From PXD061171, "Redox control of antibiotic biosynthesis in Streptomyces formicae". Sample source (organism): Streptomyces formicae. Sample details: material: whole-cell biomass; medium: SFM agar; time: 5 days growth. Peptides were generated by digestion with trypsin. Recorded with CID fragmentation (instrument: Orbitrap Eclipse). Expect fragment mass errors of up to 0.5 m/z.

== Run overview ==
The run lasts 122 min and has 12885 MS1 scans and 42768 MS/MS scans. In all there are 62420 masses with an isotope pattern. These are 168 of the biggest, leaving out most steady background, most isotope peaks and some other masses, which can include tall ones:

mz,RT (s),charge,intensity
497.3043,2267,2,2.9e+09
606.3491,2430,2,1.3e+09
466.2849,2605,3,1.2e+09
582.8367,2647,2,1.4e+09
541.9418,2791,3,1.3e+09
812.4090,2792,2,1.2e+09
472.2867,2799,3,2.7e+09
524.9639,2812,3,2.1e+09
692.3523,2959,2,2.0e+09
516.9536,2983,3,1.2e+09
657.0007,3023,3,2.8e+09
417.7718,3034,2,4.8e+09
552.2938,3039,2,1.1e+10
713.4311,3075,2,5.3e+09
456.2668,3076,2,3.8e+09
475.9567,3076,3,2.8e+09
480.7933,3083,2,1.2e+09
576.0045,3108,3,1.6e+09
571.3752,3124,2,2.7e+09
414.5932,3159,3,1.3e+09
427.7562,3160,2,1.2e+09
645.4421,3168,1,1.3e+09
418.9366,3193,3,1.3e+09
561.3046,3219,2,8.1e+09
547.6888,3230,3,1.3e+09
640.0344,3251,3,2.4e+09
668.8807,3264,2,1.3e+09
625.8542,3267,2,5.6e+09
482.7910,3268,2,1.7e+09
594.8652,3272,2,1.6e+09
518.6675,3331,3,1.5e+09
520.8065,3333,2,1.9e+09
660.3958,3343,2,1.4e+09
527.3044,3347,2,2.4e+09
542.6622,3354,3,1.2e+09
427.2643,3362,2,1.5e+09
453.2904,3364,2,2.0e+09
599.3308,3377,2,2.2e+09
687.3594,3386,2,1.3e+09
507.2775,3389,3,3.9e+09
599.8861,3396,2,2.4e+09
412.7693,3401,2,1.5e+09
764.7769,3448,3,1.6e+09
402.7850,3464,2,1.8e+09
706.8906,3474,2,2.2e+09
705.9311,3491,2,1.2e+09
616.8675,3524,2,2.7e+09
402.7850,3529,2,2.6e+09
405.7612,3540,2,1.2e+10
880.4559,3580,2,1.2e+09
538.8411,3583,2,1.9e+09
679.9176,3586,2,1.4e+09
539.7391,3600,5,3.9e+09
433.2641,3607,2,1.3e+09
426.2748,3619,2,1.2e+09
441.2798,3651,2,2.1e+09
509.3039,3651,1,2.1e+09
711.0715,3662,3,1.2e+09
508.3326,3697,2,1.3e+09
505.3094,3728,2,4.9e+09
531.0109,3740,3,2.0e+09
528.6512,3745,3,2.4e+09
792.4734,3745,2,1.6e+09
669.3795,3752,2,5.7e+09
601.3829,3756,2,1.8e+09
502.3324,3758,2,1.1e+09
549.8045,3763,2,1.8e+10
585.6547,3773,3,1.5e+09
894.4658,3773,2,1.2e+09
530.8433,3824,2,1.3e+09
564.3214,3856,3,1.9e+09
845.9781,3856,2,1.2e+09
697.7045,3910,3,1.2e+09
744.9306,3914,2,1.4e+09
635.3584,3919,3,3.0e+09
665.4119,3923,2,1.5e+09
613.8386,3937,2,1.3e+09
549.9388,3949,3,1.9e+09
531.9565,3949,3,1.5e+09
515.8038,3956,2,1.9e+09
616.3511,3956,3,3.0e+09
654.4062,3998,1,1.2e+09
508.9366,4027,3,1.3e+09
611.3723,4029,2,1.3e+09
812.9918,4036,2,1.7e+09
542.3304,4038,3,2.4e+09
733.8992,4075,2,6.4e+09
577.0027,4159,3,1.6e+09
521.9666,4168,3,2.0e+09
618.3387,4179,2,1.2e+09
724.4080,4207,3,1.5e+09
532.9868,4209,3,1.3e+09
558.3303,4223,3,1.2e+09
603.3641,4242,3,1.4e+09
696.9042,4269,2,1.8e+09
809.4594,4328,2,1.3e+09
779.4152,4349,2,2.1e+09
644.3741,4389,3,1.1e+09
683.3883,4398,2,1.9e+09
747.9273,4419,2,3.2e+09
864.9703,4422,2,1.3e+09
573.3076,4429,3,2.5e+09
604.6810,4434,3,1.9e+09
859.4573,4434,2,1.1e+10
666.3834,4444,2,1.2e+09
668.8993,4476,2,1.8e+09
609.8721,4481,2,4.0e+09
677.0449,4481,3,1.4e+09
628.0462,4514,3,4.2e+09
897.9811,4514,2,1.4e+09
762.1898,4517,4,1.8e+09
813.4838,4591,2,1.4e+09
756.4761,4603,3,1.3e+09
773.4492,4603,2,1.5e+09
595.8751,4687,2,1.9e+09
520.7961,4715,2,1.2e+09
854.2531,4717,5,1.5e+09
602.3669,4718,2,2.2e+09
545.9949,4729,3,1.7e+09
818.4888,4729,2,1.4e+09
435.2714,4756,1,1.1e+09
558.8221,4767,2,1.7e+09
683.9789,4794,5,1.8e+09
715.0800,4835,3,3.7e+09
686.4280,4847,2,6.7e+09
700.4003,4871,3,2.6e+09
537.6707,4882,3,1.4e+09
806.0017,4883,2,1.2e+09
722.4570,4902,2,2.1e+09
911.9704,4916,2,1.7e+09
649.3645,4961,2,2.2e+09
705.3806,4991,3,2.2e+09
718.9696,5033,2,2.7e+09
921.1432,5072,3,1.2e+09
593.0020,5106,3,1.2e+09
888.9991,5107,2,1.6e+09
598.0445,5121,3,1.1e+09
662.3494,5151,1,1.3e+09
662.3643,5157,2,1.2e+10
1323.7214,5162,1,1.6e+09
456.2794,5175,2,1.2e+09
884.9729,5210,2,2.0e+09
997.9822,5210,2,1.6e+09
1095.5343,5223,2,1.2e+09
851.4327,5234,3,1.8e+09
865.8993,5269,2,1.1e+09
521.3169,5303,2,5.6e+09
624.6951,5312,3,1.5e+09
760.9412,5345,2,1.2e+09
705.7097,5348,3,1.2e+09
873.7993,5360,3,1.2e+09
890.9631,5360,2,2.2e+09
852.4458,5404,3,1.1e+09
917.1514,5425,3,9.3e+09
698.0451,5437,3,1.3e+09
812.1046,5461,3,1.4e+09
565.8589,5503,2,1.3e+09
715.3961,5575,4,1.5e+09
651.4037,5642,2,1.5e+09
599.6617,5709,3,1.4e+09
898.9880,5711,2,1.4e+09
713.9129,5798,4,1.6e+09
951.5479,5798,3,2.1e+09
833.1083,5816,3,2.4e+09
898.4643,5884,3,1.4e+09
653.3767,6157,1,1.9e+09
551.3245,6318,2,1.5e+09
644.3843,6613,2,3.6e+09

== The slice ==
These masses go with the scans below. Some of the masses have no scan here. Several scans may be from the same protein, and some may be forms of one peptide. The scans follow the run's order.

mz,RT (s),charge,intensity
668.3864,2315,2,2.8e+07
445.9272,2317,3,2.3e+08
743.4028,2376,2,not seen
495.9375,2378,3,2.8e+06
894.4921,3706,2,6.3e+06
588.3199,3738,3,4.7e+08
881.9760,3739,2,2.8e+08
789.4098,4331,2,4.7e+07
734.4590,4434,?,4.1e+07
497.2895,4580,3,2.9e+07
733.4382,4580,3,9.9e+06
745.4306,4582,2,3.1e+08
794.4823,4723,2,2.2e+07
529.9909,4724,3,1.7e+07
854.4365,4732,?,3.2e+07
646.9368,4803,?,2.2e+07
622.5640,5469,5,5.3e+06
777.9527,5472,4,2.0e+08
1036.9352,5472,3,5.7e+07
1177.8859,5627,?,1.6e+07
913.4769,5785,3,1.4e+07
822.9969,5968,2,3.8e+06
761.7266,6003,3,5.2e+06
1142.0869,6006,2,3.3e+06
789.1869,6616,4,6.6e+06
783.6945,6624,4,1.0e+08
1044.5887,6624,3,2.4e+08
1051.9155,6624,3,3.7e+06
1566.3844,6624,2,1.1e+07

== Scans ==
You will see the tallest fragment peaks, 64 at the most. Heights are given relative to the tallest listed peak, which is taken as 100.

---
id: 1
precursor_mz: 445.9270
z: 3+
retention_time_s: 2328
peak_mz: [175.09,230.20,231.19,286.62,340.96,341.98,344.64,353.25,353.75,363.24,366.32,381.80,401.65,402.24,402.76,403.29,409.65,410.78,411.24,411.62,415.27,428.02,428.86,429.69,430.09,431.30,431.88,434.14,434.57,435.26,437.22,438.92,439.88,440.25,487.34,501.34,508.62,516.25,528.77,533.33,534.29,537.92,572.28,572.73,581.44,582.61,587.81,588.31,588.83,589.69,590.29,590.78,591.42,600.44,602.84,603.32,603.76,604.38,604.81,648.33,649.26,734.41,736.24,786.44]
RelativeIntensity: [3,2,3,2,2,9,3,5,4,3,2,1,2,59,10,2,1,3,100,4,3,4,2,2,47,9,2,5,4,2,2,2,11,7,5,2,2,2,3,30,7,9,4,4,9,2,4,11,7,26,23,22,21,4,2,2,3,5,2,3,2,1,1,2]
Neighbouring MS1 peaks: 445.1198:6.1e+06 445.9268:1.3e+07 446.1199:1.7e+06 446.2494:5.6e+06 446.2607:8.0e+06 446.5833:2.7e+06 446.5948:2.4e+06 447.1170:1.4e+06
Interpreted peaks: y1+ 175.09; y3+ 363.24; y4+ 434.14; y5+ 533.33; y6+ 648.33; b5++ 402.24; b7++ 487.34; b8++ 537.92; b9++ 581.44; b3-NH3+ 600.44; precursor-H2O+++ 439.88; y5+ M+1 534.29
Hits:
1. (+304.21)-RGVADVATSR, 99%

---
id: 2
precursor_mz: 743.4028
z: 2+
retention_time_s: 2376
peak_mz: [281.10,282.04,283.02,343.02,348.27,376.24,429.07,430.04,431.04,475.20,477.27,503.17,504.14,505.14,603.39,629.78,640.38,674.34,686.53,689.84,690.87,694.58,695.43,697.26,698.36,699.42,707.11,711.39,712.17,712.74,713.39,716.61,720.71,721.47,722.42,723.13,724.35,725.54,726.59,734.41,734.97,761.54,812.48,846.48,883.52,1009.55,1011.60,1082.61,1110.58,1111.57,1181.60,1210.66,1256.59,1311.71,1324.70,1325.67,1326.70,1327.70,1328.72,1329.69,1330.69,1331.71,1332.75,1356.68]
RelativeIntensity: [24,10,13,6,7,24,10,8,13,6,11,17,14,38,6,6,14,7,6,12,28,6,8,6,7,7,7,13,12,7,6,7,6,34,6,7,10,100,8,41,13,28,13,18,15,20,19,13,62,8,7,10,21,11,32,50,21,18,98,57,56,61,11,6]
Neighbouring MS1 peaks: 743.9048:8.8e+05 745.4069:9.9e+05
Interpreted peaks: y4+ 475.20; y5+ 603.39; y6+ 674.34; y8+ 846.48; y9+ 1009.55; y9++ 505.14; y10+ 1110.58; b1+ 376.24; b2+ 477.27; b3+ 640.38; b5+ 812.48; b6+ 883.52; b7+ 1011.60; b8+ 1082.61; b9+ 1210.66; b10+ 1311.71; a1+ 348.27; precursor-H2O++ 734.41; y10+ M+1 1111.57
Hits:
1. (+304.21)-ATYTAAQAQTR, 99%

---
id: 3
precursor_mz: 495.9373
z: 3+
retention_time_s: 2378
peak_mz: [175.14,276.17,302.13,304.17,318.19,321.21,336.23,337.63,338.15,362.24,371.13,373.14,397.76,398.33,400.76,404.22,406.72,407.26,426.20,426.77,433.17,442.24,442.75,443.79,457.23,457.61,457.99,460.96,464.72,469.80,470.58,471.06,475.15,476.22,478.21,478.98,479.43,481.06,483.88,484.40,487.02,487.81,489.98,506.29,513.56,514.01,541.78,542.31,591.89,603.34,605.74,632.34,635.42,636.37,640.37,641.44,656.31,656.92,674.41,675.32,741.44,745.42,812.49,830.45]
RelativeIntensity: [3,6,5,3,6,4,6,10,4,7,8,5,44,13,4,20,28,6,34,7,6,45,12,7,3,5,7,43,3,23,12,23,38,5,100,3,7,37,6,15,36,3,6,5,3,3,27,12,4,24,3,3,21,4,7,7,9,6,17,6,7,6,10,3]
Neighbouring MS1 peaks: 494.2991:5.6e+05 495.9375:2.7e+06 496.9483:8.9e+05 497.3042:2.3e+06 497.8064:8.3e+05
The same neutral mass as scan 2, at another charge and at about the same time. The peaks in common include scan 2's b3+, b5+, y4+, y5+ and y6+.
Interpreted peaks: y1+ 175.14; y2+ 276.17; y3+ 404.22; y4+ 475.15; y5+ 603.34; y6+ 674.41; y6++ 337.63; y7+ 745.42; b3+ 640.37; b4+ 741.44; b5+ 812.49; b5++ 406.72; b6++ 442.24; b7++ 506.29; b8++ 541.78; y4-H2O+ 457.23; b5-H2O++ 397.76; y4+ M+1 476.22; y6+ M+1 675.32
Hits:
1. (+304.21)-ATYTAAQAQTR, 99%

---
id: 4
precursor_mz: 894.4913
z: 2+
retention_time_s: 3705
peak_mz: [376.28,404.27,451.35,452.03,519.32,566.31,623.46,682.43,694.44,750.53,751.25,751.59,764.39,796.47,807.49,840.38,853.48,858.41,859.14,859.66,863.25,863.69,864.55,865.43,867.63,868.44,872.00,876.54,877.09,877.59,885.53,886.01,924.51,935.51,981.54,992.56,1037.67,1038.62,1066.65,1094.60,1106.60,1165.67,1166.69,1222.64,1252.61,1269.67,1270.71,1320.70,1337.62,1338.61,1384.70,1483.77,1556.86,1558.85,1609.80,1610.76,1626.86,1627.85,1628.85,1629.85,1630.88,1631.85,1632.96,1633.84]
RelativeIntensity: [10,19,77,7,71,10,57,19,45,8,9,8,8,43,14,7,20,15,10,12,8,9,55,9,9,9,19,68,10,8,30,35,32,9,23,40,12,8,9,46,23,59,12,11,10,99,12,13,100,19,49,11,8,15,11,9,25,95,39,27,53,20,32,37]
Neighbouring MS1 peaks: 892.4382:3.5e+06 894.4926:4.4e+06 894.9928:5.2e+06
Interpreted peaks: y1+ 451.35; y2+ 566.31; y3+ 623.46; y4+ 694.44; y5+ 807.49; y6+ 864.55; y7+ 935.51; y8+ 992.56; y9+ 1106.60; y10+ 1269.67; y11+ 1384.70; b1+ 404.27; b2+ 519.32; b3+ 682.43; b4+ 796.47; b5+ 853.48; b6+ 924.51; b7+ 981.54; b8+ 1094.60; b9+ 1165.67; b10+ 1222.64; b11+ 1337.62; y10-NH3+ 1252.61; b11-NH3+ 1320.70; a1+ 376.28; a8+ 1066.65; precursor-H2O++ 885.53; y6+ M+1 865.43; b9+ M+1 1166.69; y10+ M+1 1270.71; b11+ M+1 1338.61
Hits:
1. (+304.21)-VDYNGAGLAGDK(+304.21), 99%

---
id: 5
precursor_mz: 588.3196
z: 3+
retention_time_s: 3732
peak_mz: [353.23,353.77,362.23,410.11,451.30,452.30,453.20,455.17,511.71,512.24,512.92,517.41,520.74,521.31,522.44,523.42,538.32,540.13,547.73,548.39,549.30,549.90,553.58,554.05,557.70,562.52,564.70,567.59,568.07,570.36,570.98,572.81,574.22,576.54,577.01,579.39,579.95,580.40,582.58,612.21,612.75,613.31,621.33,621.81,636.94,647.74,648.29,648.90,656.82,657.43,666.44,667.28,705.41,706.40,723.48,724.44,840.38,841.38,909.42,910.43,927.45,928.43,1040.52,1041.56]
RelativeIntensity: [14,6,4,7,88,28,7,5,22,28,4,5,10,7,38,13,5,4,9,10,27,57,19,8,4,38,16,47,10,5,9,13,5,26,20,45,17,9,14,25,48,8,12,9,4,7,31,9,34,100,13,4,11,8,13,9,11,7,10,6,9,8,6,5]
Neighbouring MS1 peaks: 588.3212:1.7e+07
Interpreted peaks: y1+ 451.30; y2+ 522.44; y3+ 579.39; y4+ 666.44; y5+ 723.48; y5++ 362.23; b5+ 840.38; b6+ 927.45; b7+ 1040.52; b7++ 520.74; b10++ 621.33; y5-H2O+ 705.41; b6-H2O+ 909.42; b2-H2O+ or b8++ 549.30; b11++ or y11++ 656.82; precursor-H2O+++ 582.58; y2+ M+1 523.42; y4+ M+1 667.28; b5+ M+1 841.38; b6-H2O+ M+1 910.43; b7+ M+1 1041.56
Hits:
1. (+304.21)-FDSDASLGSGAK(+304.21), 99%

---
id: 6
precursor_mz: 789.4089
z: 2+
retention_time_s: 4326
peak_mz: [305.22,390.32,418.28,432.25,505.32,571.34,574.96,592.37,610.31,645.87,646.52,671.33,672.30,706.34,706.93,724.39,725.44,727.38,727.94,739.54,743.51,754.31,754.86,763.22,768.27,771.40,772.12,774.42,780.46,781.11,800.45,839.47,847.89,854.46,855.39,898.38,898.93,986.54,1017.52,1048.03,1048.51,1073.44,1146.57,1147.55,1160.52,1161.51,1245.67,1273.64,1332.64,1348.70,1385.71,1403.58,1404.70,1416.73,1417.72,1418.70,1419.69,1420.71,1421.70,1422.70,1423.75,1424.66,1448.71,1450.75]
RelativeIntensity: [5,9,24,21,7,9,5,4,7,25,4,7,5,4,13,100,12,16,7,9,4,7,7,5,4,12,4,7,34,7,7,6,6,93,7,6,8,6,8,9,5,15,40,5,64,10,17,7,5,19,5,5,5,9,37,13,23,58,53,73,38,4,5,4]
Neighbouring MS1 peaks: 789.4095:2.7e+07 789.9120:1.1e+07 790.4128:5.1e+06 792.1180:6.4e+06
Interpreted peaks: y4+ 432.25; y6+ 724.39; y7+ 839.47; y8+ 986.54; y9+ 1073.44; y10+ 1160.52; b1+ 418.28; b2+ 505.32; b3+ 592.37; b4+ 739.54; b5+ 854.46; b6+ 1017.52; b7+ 1146.57; b8+ 1245.67; b9+ 1332.64; b10+ 1403.58; y6-H2O+ 706.34; b10-H2O+ 1385.71; a1+ 390.32; precursor-H2O++ 780.46; y6+ M+1 725.44; b5+ M+1 855.39; b7+ M+1 1147.55; y10+ M+1 1161.51; b10+ M+1 1404.70
Hits:
1. (+304.21)-LSSFDYEVSAR, 99%

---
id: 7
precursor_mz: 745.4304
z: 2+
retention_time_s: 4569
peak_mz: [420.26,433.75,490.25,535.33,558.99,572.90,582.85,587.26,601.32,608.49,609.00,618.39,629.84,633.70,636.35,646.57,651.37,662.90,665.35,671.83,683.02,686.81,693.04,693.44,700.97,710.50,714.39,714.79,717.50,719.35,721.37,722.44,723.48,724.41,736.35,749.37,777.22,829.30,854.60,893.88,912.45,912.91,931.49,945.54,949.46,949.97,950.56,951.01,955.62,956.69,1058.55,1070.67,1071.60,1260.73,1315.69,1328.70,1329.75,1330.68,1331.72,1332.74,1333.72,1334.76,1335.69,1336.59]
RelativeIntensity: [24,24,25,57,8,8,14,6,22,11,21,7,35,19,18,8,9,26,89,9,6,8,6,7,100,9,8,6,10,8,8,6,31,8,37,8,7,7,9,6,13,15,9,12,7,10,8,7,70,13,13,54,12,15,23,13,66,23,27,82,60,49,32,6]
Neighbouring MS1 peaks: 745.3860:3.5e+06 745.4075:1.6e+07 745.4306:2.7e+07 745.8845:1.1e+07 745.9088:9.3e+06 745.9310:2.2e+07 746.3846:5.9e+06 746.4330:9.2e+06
Interpreted peaks: y8+ 854.60; y9+ 955.62; y10+ 1070.67; b1+ 420.26; b2+ 535.33; b3+ 636.35; b4+ 749.37; b6+ 945.54; b7+ 1058.55; b10+ 1315.69; b3-H2O+ 618.39; a3+ 608.49; a4+ 721.37; precursor-H2O++ 736.35; y9+ M+1 956.69; y10+ M+1 1071.60
Hits:
1. (+304.21)-DDTLPVLTGVR, 99%

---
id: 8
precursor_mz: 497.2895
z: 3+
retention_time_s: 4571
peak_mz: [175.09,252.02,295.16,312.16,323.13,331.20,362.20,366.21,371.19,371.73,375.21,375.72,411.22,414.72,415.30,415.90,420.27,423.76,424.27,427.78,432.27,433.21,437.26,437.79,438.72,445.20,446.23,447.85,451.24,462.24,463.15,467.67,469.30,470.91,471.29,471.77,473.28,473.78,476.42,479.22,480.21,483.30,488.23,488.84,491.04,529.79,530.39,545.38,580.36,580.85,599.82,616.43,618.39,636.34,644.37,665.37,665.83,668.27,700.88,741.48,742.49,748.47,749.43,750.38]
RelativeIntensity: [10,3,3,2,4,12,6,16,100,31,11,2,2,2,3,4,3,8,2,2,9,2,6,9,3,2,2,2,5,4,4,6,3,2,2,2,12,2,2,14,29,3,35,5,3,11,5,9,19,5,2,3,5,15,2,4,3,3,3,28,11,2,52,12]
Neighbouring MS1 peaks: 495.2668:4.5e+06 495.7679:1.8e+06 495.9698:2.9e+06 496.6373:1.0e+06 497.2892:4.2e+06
Same neutral mass as scan 7, at another charge and at about the same time. Shared peaks include scan 7's b1+, b3+ and b4+.
Interpreted peaks: y1+ 175.09; y3+ 331.20; y4+ 432.27; y5+ 545.38; y6+ 644.37; y7+ 741.48; y7++ 371.19; y8++ 427.78; b1+ 420.27; b3+ 636.34; b4+ 749.43; b4++ 375.21; b6++ 473.28; b7++ 529.79; b8++ 580.36; y4+ M+1 433.21; y7+ M+1 742.49; b4+ M+1 750.38
Hits:
1. (+304.21)-DDTLPVLTGVR, 99%

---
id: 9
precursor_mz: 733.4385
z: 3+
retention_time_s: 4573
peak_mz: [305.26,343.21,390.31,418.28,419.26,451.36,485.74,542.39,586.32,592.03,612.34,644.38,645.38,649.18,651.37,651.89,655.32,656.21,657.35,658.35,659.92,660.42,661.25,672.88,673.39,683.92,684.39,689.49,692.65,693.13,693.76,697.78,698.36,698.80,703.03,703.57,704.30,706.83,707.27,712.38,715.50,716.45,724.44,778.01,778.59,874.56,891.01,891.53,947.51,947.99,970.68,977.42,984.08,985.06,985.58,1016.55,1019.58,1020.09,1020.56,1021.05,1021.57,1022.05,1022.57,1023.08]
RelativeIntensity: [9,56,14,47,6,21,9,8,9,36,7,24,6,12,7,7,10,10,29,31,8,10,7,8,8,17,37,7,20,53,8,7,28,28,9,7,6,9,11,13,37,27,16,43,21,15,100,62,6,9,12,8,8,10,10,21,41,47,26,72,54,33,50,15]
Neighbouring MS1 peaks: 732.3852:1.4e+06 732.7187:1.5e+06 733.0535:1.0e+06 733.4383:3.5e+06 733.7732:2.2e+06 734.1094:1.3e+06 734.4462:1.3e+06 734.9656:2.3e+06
Interpreted peaks: y1+ 451.36; y3+ 970.68; y4++ 542.39; y5++ 592.03; y8++ 778.01; y10++ 891.01; b1+ 418.28; b3+ 644.38; b6+ 1016.55; b9++ 658.35; b10++ 874.56; a1+ 390.31; b1+ M+1 419.26; b3+ M+1 645.38
Hits:
1. (+304.21)-LPEPC(+57.02)DVLSK(+304.21)K(+304.21), 99%

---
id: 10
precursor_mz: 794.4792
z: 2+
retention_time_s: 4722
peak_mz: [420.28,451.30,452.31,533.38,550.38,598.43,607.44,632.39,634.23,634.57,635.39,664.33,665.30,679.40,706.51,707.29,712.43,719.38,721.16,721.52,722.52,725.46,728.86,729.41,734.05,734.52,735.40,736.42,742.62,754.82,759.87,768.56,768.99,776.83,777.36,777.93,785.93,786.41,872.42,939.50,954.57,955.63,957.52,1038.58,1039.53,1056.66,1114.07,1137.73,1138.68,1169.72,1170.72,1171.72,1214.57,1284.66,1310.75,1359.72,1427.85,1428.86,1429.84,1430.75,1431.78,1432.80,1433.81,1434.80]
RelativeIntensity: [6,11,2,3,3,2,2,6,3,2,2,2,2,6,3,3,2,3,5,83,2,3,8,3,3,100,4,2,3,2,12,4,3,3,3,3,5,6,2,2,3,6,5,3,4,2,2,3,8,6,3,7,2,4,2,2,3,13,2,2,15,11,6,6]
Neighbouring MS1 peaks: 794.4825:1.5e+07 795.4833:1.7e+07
Interpreted peaks: y1+ 451.30; y2+ 550.38; y4+ 706.51; y6+ 954.57; b3+ 634.23; b6+ 939.50; b7+ 1038.58; b8+ 1137.73; y2-NH3+ 533.38; y3-NH3+ 632.39; y1+ M+1 452.31
Hits:
1. (+304.21)-ITDTFGVVK(+304.21), 90%

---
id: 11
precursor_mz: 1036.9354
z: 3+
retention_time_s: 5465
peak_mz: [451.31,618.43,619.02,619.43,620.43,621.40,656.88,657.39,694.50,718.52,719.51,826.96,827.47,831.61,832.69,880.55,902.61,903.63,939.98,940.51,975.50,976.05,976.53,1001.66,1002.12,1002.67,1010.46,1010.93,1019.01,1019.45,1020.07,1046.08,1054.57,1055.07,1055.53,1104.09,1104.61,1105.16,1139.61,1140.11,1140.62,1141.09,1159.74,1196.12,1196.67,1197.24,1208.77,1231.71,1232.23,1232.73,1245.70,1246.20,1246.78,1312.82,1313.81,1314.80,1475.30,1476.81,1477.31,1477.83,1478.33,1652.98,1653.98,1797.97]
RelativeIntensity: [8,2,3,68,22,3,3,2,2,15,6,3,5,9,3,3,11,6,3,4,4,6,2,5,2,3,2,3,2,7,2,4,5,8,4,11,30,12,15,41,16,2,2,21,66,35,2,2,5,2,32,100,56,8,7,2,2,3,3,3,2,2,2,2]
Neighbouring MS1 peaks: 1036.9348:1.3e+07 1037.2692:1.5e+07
Interpreted peaks: y1+ 451.31; y3+ 619.43; y4+ 718.52; y5+ 831.61; y6+ 902.61; y7+ 1001.66; y9+ 1159.74; b3+ 694.50; b4+ 880.55; b5+ 1312.82; b5++ 656.88; b8+ 1652.98; b8++ 826.96; b10++ 939.98; b11++ 975.50; b13++ 1055.07; b14++ 1104.09; b15++ 1140.11; b16++ 1196.12; b17++ 1246.20; y3+ M+1 620.43; y4+ M+1 719.51; y5+ M+1 832.69; y6+ M+1 903.63; b5+ M+1 1313.81; b8+ M+1 1653.98
Hits:
1. (+304.21)-EFLWK(+304.21)PENPEASAVALVPAK(+304.21), 99%

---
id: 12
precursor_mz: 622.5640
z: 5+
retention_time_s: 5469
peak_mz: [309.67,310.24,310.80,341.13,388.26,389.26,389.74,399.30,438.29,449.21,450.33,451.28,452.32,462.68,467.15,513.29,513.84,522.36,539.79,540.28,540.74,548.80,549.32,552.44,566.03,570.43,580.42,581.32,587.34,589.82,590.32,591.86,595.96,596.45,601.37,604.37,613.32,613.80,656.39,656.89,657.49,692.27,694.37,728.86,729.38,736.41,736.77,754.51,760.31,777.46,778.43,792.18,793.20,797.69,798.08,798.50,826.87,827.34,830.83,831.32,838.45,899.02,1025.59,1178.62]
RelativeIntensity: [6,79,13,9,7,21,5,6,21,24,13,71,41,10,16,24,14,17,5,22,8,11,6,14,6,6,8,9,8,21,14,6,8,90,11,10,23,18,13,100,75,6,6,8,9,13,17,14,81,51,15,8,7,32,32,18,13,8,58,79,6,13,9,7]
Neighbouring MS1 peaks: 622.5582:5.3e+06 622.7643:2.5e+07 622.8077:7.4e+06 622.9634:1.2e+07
Same neutral mass as scan 11, at another charge and at about the same time. Recurring here: scan 11's b3+, b5++, b8++, y1+ and y5+.
Interpreted peaks: y1+ 451.28; y2+ 522.36; y3++ 310.24; y5+ 831.32; y9++ 580.42; y12++ 729.38; y15++ 899.02; b2+ 581.32; b3+ 694.37; b5++ 656.89; b8++ 826.87; y3-H2O+ 601.37
Hits:
1. (+304.21)-EFLWK(+304.21)PENPEASAVALVPAK(+304.21), 90%

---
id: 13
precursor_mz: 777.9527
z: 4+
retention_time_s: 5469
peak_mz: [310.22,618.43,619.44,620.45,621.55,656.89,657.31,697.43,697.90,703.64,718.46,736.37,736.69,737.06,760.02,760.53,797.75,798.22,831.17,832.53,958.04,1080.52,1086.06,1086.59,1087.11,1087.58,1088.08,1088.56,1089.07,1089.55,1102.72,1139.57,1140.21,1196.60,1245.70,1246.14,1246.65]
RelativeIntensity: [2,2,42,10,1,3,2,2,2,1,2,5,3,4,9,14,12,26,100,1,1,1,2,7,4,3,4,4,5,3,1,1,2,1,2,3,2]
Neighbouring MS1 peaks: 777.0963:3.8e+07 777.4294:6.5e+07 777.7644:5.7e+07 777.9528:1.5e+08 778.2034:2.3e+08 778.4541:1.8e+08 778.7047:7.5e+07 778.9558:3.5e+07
Same neutral mass as scan 11, at another charge and at about the same time. Shared peaks include that scan's b5++, b17++ and y3+.
Interpreted peaks: y3+ 619.44; b5++ 656.89; b17++ 1246.14; y5+ or b17+++ 831.17; y3+ M+1 620.45
Hits:
1. (+304.21)-EFLWK(+304.21)PENPEASAVALVPAK(+304.21), 60%

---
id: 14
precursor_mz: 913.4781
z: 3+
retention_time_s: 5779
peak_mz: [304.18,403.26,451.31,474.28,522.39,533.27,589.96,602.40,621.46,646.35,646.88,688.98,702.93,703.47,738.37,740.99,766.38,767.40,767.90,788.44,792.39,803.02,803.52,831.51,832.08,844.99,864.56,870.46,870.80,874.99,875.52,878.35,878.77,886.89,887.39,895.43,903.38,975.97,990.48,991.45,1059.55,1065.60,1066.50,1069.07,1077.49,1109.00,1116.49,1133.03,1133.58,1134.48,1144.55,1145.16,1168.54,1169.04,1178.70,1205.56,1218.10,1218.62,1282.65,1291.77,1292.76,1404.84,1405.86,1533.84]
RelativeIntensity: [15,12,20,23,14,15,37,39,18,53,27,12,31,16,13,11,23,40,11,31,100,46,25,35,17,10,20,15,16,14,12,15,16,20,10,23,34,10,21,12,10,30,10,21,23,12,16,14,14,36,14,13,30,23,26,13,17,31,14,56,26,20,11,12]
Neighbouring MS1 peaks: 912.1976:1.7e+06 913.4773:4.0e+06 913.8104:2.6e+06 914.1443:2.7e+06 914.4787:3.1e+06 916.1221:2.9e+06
Interpreted peaks: y2+ 304.18; y3+ 403.26; y4+ 474.28; y5+ 602.40; y7+ 788.44; y8+ 903.38; y9+ 990.48; y10+ 1077.49; y11+ 1134.48; y12+ 1205.56; y17++ 886.89; b7+ 1065.60; b8+ 1178.70; b8++ 589.96; b9+ 1291.77; b9++ 646.35; b10+ 1404.84; b10++ 702.93; b11+ 1533.84; b11++ 767.40; b12++ 803.02; b13++ 831.51; b14++ 874.99; b16++ 975.97; b18++ 1069.07; b19++ 1133.03; b20++ 1168.54; b21++ 1218.62; b22++ 1282.65; y11-H2O+ 1116.49; y9+ M+1 991.45; b7+ M+1 1066.50; b9+ M+1 1292.76; b10+ M+1 1405.86
Hits:
1. (+304.21)-LSFEQGVLILEAGSSDDAQAVER, 99%

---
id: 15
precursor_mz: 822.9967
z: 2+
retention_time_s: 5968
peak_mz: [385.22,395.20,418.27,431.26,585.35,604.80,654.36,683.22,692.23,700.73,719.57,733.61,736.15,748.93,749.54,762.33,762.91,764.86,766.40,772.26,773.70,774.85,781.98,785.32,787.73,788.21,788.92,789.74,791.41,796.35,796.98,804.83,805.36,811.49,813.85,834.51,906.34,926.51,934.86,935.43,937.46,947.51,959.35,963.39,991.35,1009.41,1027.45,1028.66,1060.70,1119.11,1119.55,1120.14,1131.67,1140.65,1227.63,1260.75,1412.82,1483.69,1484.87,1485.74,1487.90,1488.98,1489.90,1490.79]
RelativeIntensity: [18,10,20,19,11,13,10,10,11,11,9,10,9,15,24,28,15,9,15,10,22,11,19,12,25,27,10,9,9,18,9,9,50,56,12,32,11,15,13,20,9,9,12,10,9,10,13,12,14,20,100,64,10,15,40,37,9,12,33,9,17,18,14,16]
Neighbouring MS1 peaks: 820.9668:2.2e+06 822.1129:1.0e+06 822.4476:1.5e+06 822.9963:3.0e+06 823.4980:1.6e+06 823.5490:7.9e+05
Interpreted peaks: y3+ 385.22; y5+ 585.35; y7+ 811.49; y8+ 926.51; y9+ 1027.45; y10+ 1140.65; y11+ 1227.63; b1+ 418.27; b4+ 719.57; b5+ 834.51; b6+ 947.51; b7+ 1060.70; b8+ 1131.67; b9+ 1260.75; precursor-H2O++ 813.85
Hits:
1. (+304.21)-LSLTDLIAEPLR, 99%

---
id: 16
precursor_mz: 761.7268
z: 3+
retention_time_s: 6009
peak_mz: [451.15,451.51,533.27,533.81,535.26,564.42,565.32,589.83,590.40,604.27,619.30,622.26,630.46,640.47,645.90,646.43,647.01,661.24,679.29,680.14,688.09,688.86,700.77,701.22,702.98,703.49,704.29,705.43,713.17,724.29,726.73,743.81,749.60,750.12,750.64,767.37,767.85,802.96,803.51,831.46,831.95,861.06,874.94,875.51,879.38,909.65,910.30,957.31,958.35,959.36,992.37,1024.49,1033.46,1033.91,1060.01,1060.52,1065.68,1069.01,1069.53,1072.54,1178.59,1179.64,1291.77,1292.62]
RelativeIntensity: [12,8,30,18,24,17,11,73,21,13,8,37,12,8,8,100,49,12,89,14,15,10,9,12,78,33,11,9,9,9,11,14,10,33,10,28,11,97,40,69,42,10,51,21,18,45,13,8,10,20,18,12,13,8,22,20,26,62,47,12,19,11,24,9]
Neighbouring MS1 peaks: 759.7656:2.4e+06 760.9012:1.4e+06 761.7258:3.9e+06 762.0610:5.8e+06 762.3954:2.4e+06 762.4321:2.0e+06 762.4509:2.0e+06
Against scan 14, the neutral mass is about 455.25 Da lighter. Shared peaks include that scan's b7+, b9+, b9++, b10++, b12++, b13++, b14++ and b18++. Moved by the same mass: scan 14's y9+ to 535.26 (y5+ here), y10+ to 622.26 (y6+ here), y11+ to 679.29 (y7+ here), y12+ to 750.12 (y8+ here).
Interpreted peaks: y5+ 535.26; y6+ 622.26; y7+ 679.29; y8+ 750.12; y9+ 879.38; y10+ 992.37; b7+ 1065.68; b9+ 1291.77; b9++ 646.43; b10++ 702.98; b12++ 802.96; b13++ 831.46; b14++ 874.94; b17++ 1033.91; b18++ 1069.01; y6-H2O+ 604.27; y7-H2O+ 661.24; b15-H2O++ or b5+ 909.65; y7+ M+1 680.14; b9+ M+1 1292.62
Hits:
1. (+304.21)-LSFEQGVLILEAGSSDDAQ, 99%

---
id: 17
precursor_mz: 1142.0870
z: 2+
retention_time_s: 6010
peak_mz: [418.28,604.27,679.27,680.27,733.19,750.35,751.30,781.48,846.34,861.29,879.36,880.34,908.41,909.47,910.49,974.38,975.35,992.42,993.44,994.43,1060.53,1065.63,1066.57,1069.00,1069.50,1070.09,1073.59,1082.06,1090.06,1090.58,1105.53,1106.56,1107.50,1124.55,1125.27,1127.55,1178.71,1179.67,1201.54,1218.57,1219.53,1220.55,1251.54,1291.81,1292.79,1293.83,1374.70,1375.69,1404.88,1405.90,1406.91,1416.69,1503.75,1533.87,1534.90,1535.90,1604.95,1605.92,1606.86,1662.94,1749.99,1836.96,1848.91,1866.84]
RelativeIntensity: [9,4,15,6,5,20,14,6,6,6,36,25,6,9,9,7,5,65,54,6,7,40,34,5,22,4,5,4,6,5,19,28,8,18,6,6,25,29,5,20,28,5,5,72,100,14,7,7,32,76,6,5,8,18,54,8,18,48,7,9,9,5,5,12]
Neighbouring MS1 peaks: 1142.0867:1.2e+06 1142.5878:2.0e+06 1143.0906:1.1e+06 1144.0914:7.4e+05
Same neutral mass as scan 16, at another charge and at about the same time. The peaks in common include scan 16's b7+, b9+, y7+, y8+, y9+ and y10+.
Interpreted peaks: y7+ 679.27; y8+ 750.35; y9+ 879.36; y10+ 992.42; y11+ 1105.53; y12+ 1218.57; y14+ 1374.70; b1+ 418.28; b4+ 781.48; b5+ 909.47; b7+ 1065.63; b8+ 1178.71; b9+ 1291.81; b10+ 1404.88; b11+ 1533.87; b12+ 1604.95; y6-H2O+ 604.27; y9-H2O+ 861.29; y10-H2O+ 974.38; y12-NH3+ 1201.54; y18-NH3+ 1848.91; y7+ M+1 680.27; y9+ M+1 880.34; b7+ M+1 1066.57; y14+ M+1 1375.69
Hits:
1. (+304.21)-LSFEQGVLILEAGSSDDAQ, 99%

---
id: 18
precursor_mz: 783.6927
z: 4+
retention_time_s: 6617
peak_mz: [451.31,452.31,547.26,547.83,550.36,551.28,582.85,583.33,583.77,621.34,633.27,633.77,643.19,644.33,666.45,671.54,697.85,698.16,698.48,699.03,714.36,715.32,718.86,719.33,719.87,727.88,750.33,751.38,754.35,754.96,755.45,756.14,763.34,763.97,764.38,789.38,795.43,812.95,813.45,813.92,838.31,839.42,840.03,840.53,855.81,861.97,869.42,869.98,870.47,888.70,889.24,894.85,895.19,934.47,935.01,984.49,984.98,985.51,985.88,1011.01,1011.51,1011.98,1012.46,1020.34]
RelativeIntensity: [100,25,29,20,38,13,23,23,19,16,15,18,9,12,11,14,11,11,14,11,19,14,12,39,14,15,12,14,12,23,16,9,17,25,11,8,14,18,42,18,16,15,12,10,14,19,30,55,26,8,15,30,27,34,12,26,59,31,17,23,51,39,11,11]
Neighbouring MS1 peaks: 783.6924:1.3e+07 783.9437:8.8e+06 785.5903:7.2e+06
Interpreted peaks: y1+ 451.31; y2+ 550.36; y3+ 621.34; y4+ 750.33; b3+ 666.45; b12++ 812.95; b13++ 869.98; b14++ 934.47; b15++ 984.98; b16++ 1020.34; y11++ or b11-H2O++ 754.35; b4+ or b11++ 763.34; y1+ M+1 452.31; y2+ M+1 551.28
Hits:
1. (+304.21)-TLFPTEFNSIAVIETAPFVEAVK(+304.21), 99%

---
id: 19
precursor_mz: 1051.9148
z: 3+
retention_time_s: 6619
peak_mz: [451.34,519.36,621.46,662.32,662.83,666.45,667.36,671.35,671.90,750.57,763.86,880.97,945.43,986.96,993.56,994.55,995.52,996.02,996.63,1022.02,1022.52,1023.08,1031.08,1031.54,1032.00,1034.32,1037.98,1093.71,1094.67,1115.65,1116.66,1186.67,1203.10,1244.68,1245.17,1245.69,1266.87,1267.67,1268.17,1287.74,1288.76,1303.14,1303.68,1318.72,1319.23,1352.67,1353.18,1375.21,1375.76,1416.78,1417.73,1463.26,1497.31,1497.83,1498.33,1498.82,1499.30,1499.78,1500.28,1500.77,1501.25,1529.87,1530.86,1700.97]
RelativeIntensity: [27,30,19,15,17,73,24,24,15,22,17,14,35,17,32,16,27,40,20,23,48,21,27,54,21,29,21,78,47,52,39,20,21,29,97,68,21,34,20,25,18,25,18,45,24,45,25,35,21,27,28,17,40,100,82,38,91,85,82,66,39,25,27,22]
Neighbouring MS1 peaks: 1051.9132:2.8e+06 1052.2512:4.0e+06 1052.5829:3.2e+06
Interpreted peaks: y1+ 451.34; y3+ 621.46; y4+ 750.57; y7+ 1093.71; y10+ 1416.78; y11+ 1529.87; y20++ 1244.68; y22++ 1375.21; b2+ 519.36; b3+ 666.45; b6+ 993.56; b11++ 763.86; b14++ 945.43; b15++ 996.02; b16++ 1031.54; b19++ 1203.10; b21++ 1303.14; b22++ 1352.67; b16-H2O++ 1022.02; b3+ M+1 667.36; b6+ M+1 994.55; y7+ M+1 1094.67; y10+ M+1 1417.73; y11+ M+1 1530.86
Hits:
1. (+304.21)-TLFPTEFNSIAVIETAPFVEAVK(+304.21) + a sodium ion in place of a proton (+21.982 Da) (site open), 40%

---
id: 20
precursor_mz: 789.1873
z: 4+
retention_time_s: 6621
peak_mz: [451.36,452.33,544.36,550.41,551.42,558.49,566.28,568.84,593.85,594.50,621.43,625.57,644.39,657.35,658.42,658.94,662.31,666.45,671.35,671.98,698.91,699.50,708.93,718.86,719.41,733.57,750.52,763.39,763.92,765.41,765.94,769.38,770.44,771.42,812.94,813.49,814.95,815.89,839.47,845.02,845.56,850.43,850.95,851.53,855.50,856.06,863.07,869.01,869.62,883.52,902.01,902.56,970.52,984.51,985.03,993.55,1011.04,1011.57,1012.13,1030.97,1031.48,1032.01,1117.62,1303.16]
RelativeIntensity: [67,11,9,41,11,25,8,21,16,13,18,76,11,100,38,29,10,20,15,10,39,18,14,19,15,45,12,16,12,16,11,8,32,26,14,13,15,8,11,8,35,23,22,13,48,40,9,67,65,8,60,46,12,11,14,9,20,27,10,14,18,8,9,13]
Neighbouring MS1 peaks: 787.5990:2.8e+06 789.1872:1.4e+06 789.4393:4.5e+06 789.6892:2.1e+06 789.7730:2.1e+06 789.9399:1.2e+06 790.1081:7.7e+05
Relative to scan 18, the neutral mass is about 21.98 Da heavier. The peaks in common include scan 18's b3+, b12++, b13++, b15++, y1+, y2+ and y3+.
Interpreted peaks: y1+ 451.36; y2+ 550.41; y3+ 621.43; y7++ 558.49; y8++ 593.85; y9++ 644.39; y10++ 708.93; y11++ 765.41; y12++ 814.95; y13++ 850.43; b3+ 666.45; b6+ 993.55; b12++ 812.94; b13++ 869.62; b15++ 985.03; b21++ 1303.16; b4+ or b11++ 763.39; y1+ M+1 452.33; y2+ M+1 551.42
Hits:
1. (+304.21)-TLFPTEFNSIAVIETAPFVEAVK(+304.21) with a sodium ion in place of a proton (+21.982 Da); the site is not settled, 90%

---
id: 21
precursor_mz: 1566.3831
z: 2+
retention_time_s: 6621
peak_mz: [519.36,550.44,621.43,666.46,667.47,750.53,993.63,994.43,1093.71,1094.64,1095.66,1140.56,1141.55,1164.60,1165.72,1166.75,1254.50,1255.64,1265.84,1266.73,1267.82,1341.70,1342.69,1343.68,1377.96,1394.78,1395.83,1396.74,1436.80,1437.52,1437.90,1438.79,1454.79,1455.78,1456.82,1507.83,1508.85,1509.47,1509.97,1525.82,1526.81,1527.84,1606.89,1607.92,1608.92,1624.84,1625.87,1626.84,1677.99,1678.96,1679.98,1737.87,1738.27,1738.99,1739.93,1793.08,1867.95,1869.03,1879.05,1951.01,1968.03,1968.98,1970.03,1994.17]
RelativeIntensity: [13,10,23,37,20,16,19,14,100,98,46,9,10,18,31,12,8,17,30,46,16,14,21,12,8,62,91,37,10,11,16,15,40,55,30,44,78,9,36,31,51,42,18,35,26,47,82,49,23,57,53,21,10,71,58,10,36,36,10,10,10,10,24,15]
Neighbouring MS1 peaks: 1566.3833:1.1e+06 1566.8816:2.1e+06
Same neutral mass as scan 18, at another charge and at about the same time. Shared peaks include that scan's b3+, y2+, y3+ and y4+.
Interpreted peaks: y2+ 550.44; y3+ 621.43; y4+ 750.53; y7+ 1093.71; y8+ 1164.60; y9+ 1265.84; y10+ 1394.78; y11+ 1507.83; y12+ 1606.89; y13+ 1677.99; b2+ 519.36; b3+ 666.46; b6+ 993.63; b7+ 1140.56; b9+ 1341.70; b10+ 1454.79; b11+ 1525.82; b12+ 1624.84; b13+ 1737.87; b15+ 1968.03; b10-H2O+ 1436.80; b10-NH3+ 1437.90; b15-NH3+ 1951.01; b3+ M+1 667.47; b6+ M+1 994.43; b10-NH3+ M+1 1438.79; b15+ M+1 1968.98
Hits:
1. (+304.21)-TLFPTEFNSIAVIETAPFVEAVK(+304.21), 99%

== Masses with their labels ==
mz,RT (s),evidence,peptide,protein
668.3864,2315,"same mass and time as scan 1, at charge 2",(+304.21)-RGVADVATSR,PspA/IM30 family protein (A0ABY3WVT5)
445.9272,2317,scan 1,(+304.21)-RGVADVATSR,PspA/IM30 family protein (A0ABY3WVT5)
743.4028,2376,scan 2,(+304.21)-ATYTAAQAQTR,PspA/IM30 family protein (A0ABY3WVT5)
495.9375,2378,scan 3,(+304.21)-ATYTAAQAQTR,PspA/IM30 family protein (A0ABY3WVT5)
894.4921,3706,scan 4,(+304.21)-VDYNGAGLAGDK(+304.21),Secreted protein (A0A291QCS6)
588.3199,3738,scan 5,(+304.21)-FDSDASLGSGAK(+304.21),Secreted protein (A0A291QCS6)
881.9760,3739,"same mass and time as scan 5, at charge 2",(+304.21)-FDSDASLGSGAK(+304.21),Secreted protein (A0A291QCS6)
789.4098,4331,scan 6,(+304.21)-LSSFDYEVSAR,Beta sliding clamp (A0A291QBJ8)
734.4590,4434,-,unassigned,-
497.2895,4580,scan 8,(+304.21)-DDTLPVLTGVR,Beta sliding clamp (A0A291QBJ8)
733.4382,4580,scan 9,(+304.21)-LPEPC(+57.02)DVLSK(+304.21)K(+304.21),Secreted protein (A0A291QCS6)
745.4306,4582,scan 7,(+304.21)-DDTLPVLTGVR,Beta sliding clamp (A0A291QBJ8)
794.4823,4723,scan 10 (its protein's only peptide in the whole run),(+304.21)-ITDTFGVVK(+304.21),Alkaline phosphatase (A0A291Q5G0) (rests on one peptide)
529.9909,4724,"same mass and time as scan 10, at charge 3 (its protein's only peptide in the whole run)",(+304.21)-ITDTFGVVK(+304.21),Alkaline phosphatase (A0A291Q5G0) (rests on one peptide)
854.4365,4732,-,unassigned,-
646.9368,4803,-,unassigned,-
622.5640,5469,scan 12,(+304.21)-EFLWK(+304.21)PENPEASAVALVPAK(+304.21),Beta sliding clamp (A0A291QBJ8)
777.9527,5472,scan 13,(+304.21)-EFLWK(+304.21)PENPEASAVALVPAK(+304.21) (uncertain),"Beta sliding clamp (A0A291QBJ8), if the peptide is right"
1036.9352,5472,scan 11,(+304.21)-EFLWK(+304.21)PENPEASAVALVPAK(+304.21),Beta sliding clamp (A0A291QBJ8)
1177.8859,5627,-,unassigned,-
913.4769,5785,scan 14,(+304.21)-LSFEQGVLILEAGSSDDAQAVER,Beta sliding clamp (A0A291QBJ8)
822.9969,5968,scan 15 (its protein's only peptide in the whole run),(+304.21)-LSLTDLIAEPLR,Putative ABC transporter ATP-binding protein (A0A291Q2R1) (rests on one peptide)
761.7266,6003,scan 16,(+304.21)-LSFEQGVLILEAGSSDDAQ,Beta sliding clamp (A0A291QBJ8)
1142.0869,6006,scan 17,(+304.21)-LSFEQGVLILEAGSSDDAQ,Beta sliding clamp (A0A291QBJ8)
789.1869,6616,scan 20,"(+304.21)-TLFPTEFNSIAVIETAPFVEAVK(+304.21) and a sodium ion in place of a proton (+21.982 Da), position not fixed by the fragments",Beta sliding clamp (A0A291QBJ8)
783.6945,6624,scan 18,(+304.21)-TLFPTEFNSIAVIETAPFVEAVK(+304.21),Beta sliding clamp (A0A291QBJ8)
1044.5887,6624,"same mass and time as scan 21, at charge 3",(+304.21)-TLFPTEFNSIAVIETAPFVEAVK(+304.21),Beta sliding clamp (A0A291QBJ8)
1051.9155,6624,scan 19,"(+304.21)-TLFPTEFNSIAVIETAPFVEAVK(+304.21), carrying a sodium ion in place of a proton (+21.982 Da) at an undetermined site (only a guess)","Beta sliding clamp (A0A291QBJ8), if the peptide is right"
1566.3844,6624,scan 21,(+304.21)-TLFPTEFNSIAVIETAPFVEAVK(+304.21),Beta sliding clamp (A0A291QBJ8)

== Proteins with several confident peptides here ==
- Scans 1, 2 and 3: 2 peptides of PspA/IM30 family protein (J4032_27125, A0ABY3WVT5). These scans cover residues 42-51 and 138-148 of its 263 residues.
- Scans 4, 5 and 9: 3 peptides of Secreted protein (KY5_4572c, A0A291QCS6). These scans cover residues 73-83, 136-147 and 211-222 of its 311 residues.
- Scans 6, 7, 8, 11, 12, 14, 16, 17, 18, 20 and 21: 6 peptides of Beta sliding clamp (KY5_4063, A0A291QBJ8). These scans cover residues 44-54, 146-156, 178-197, 249-271 and 285-307 of its 376 residues. Scans 13 and 19 may belong here too.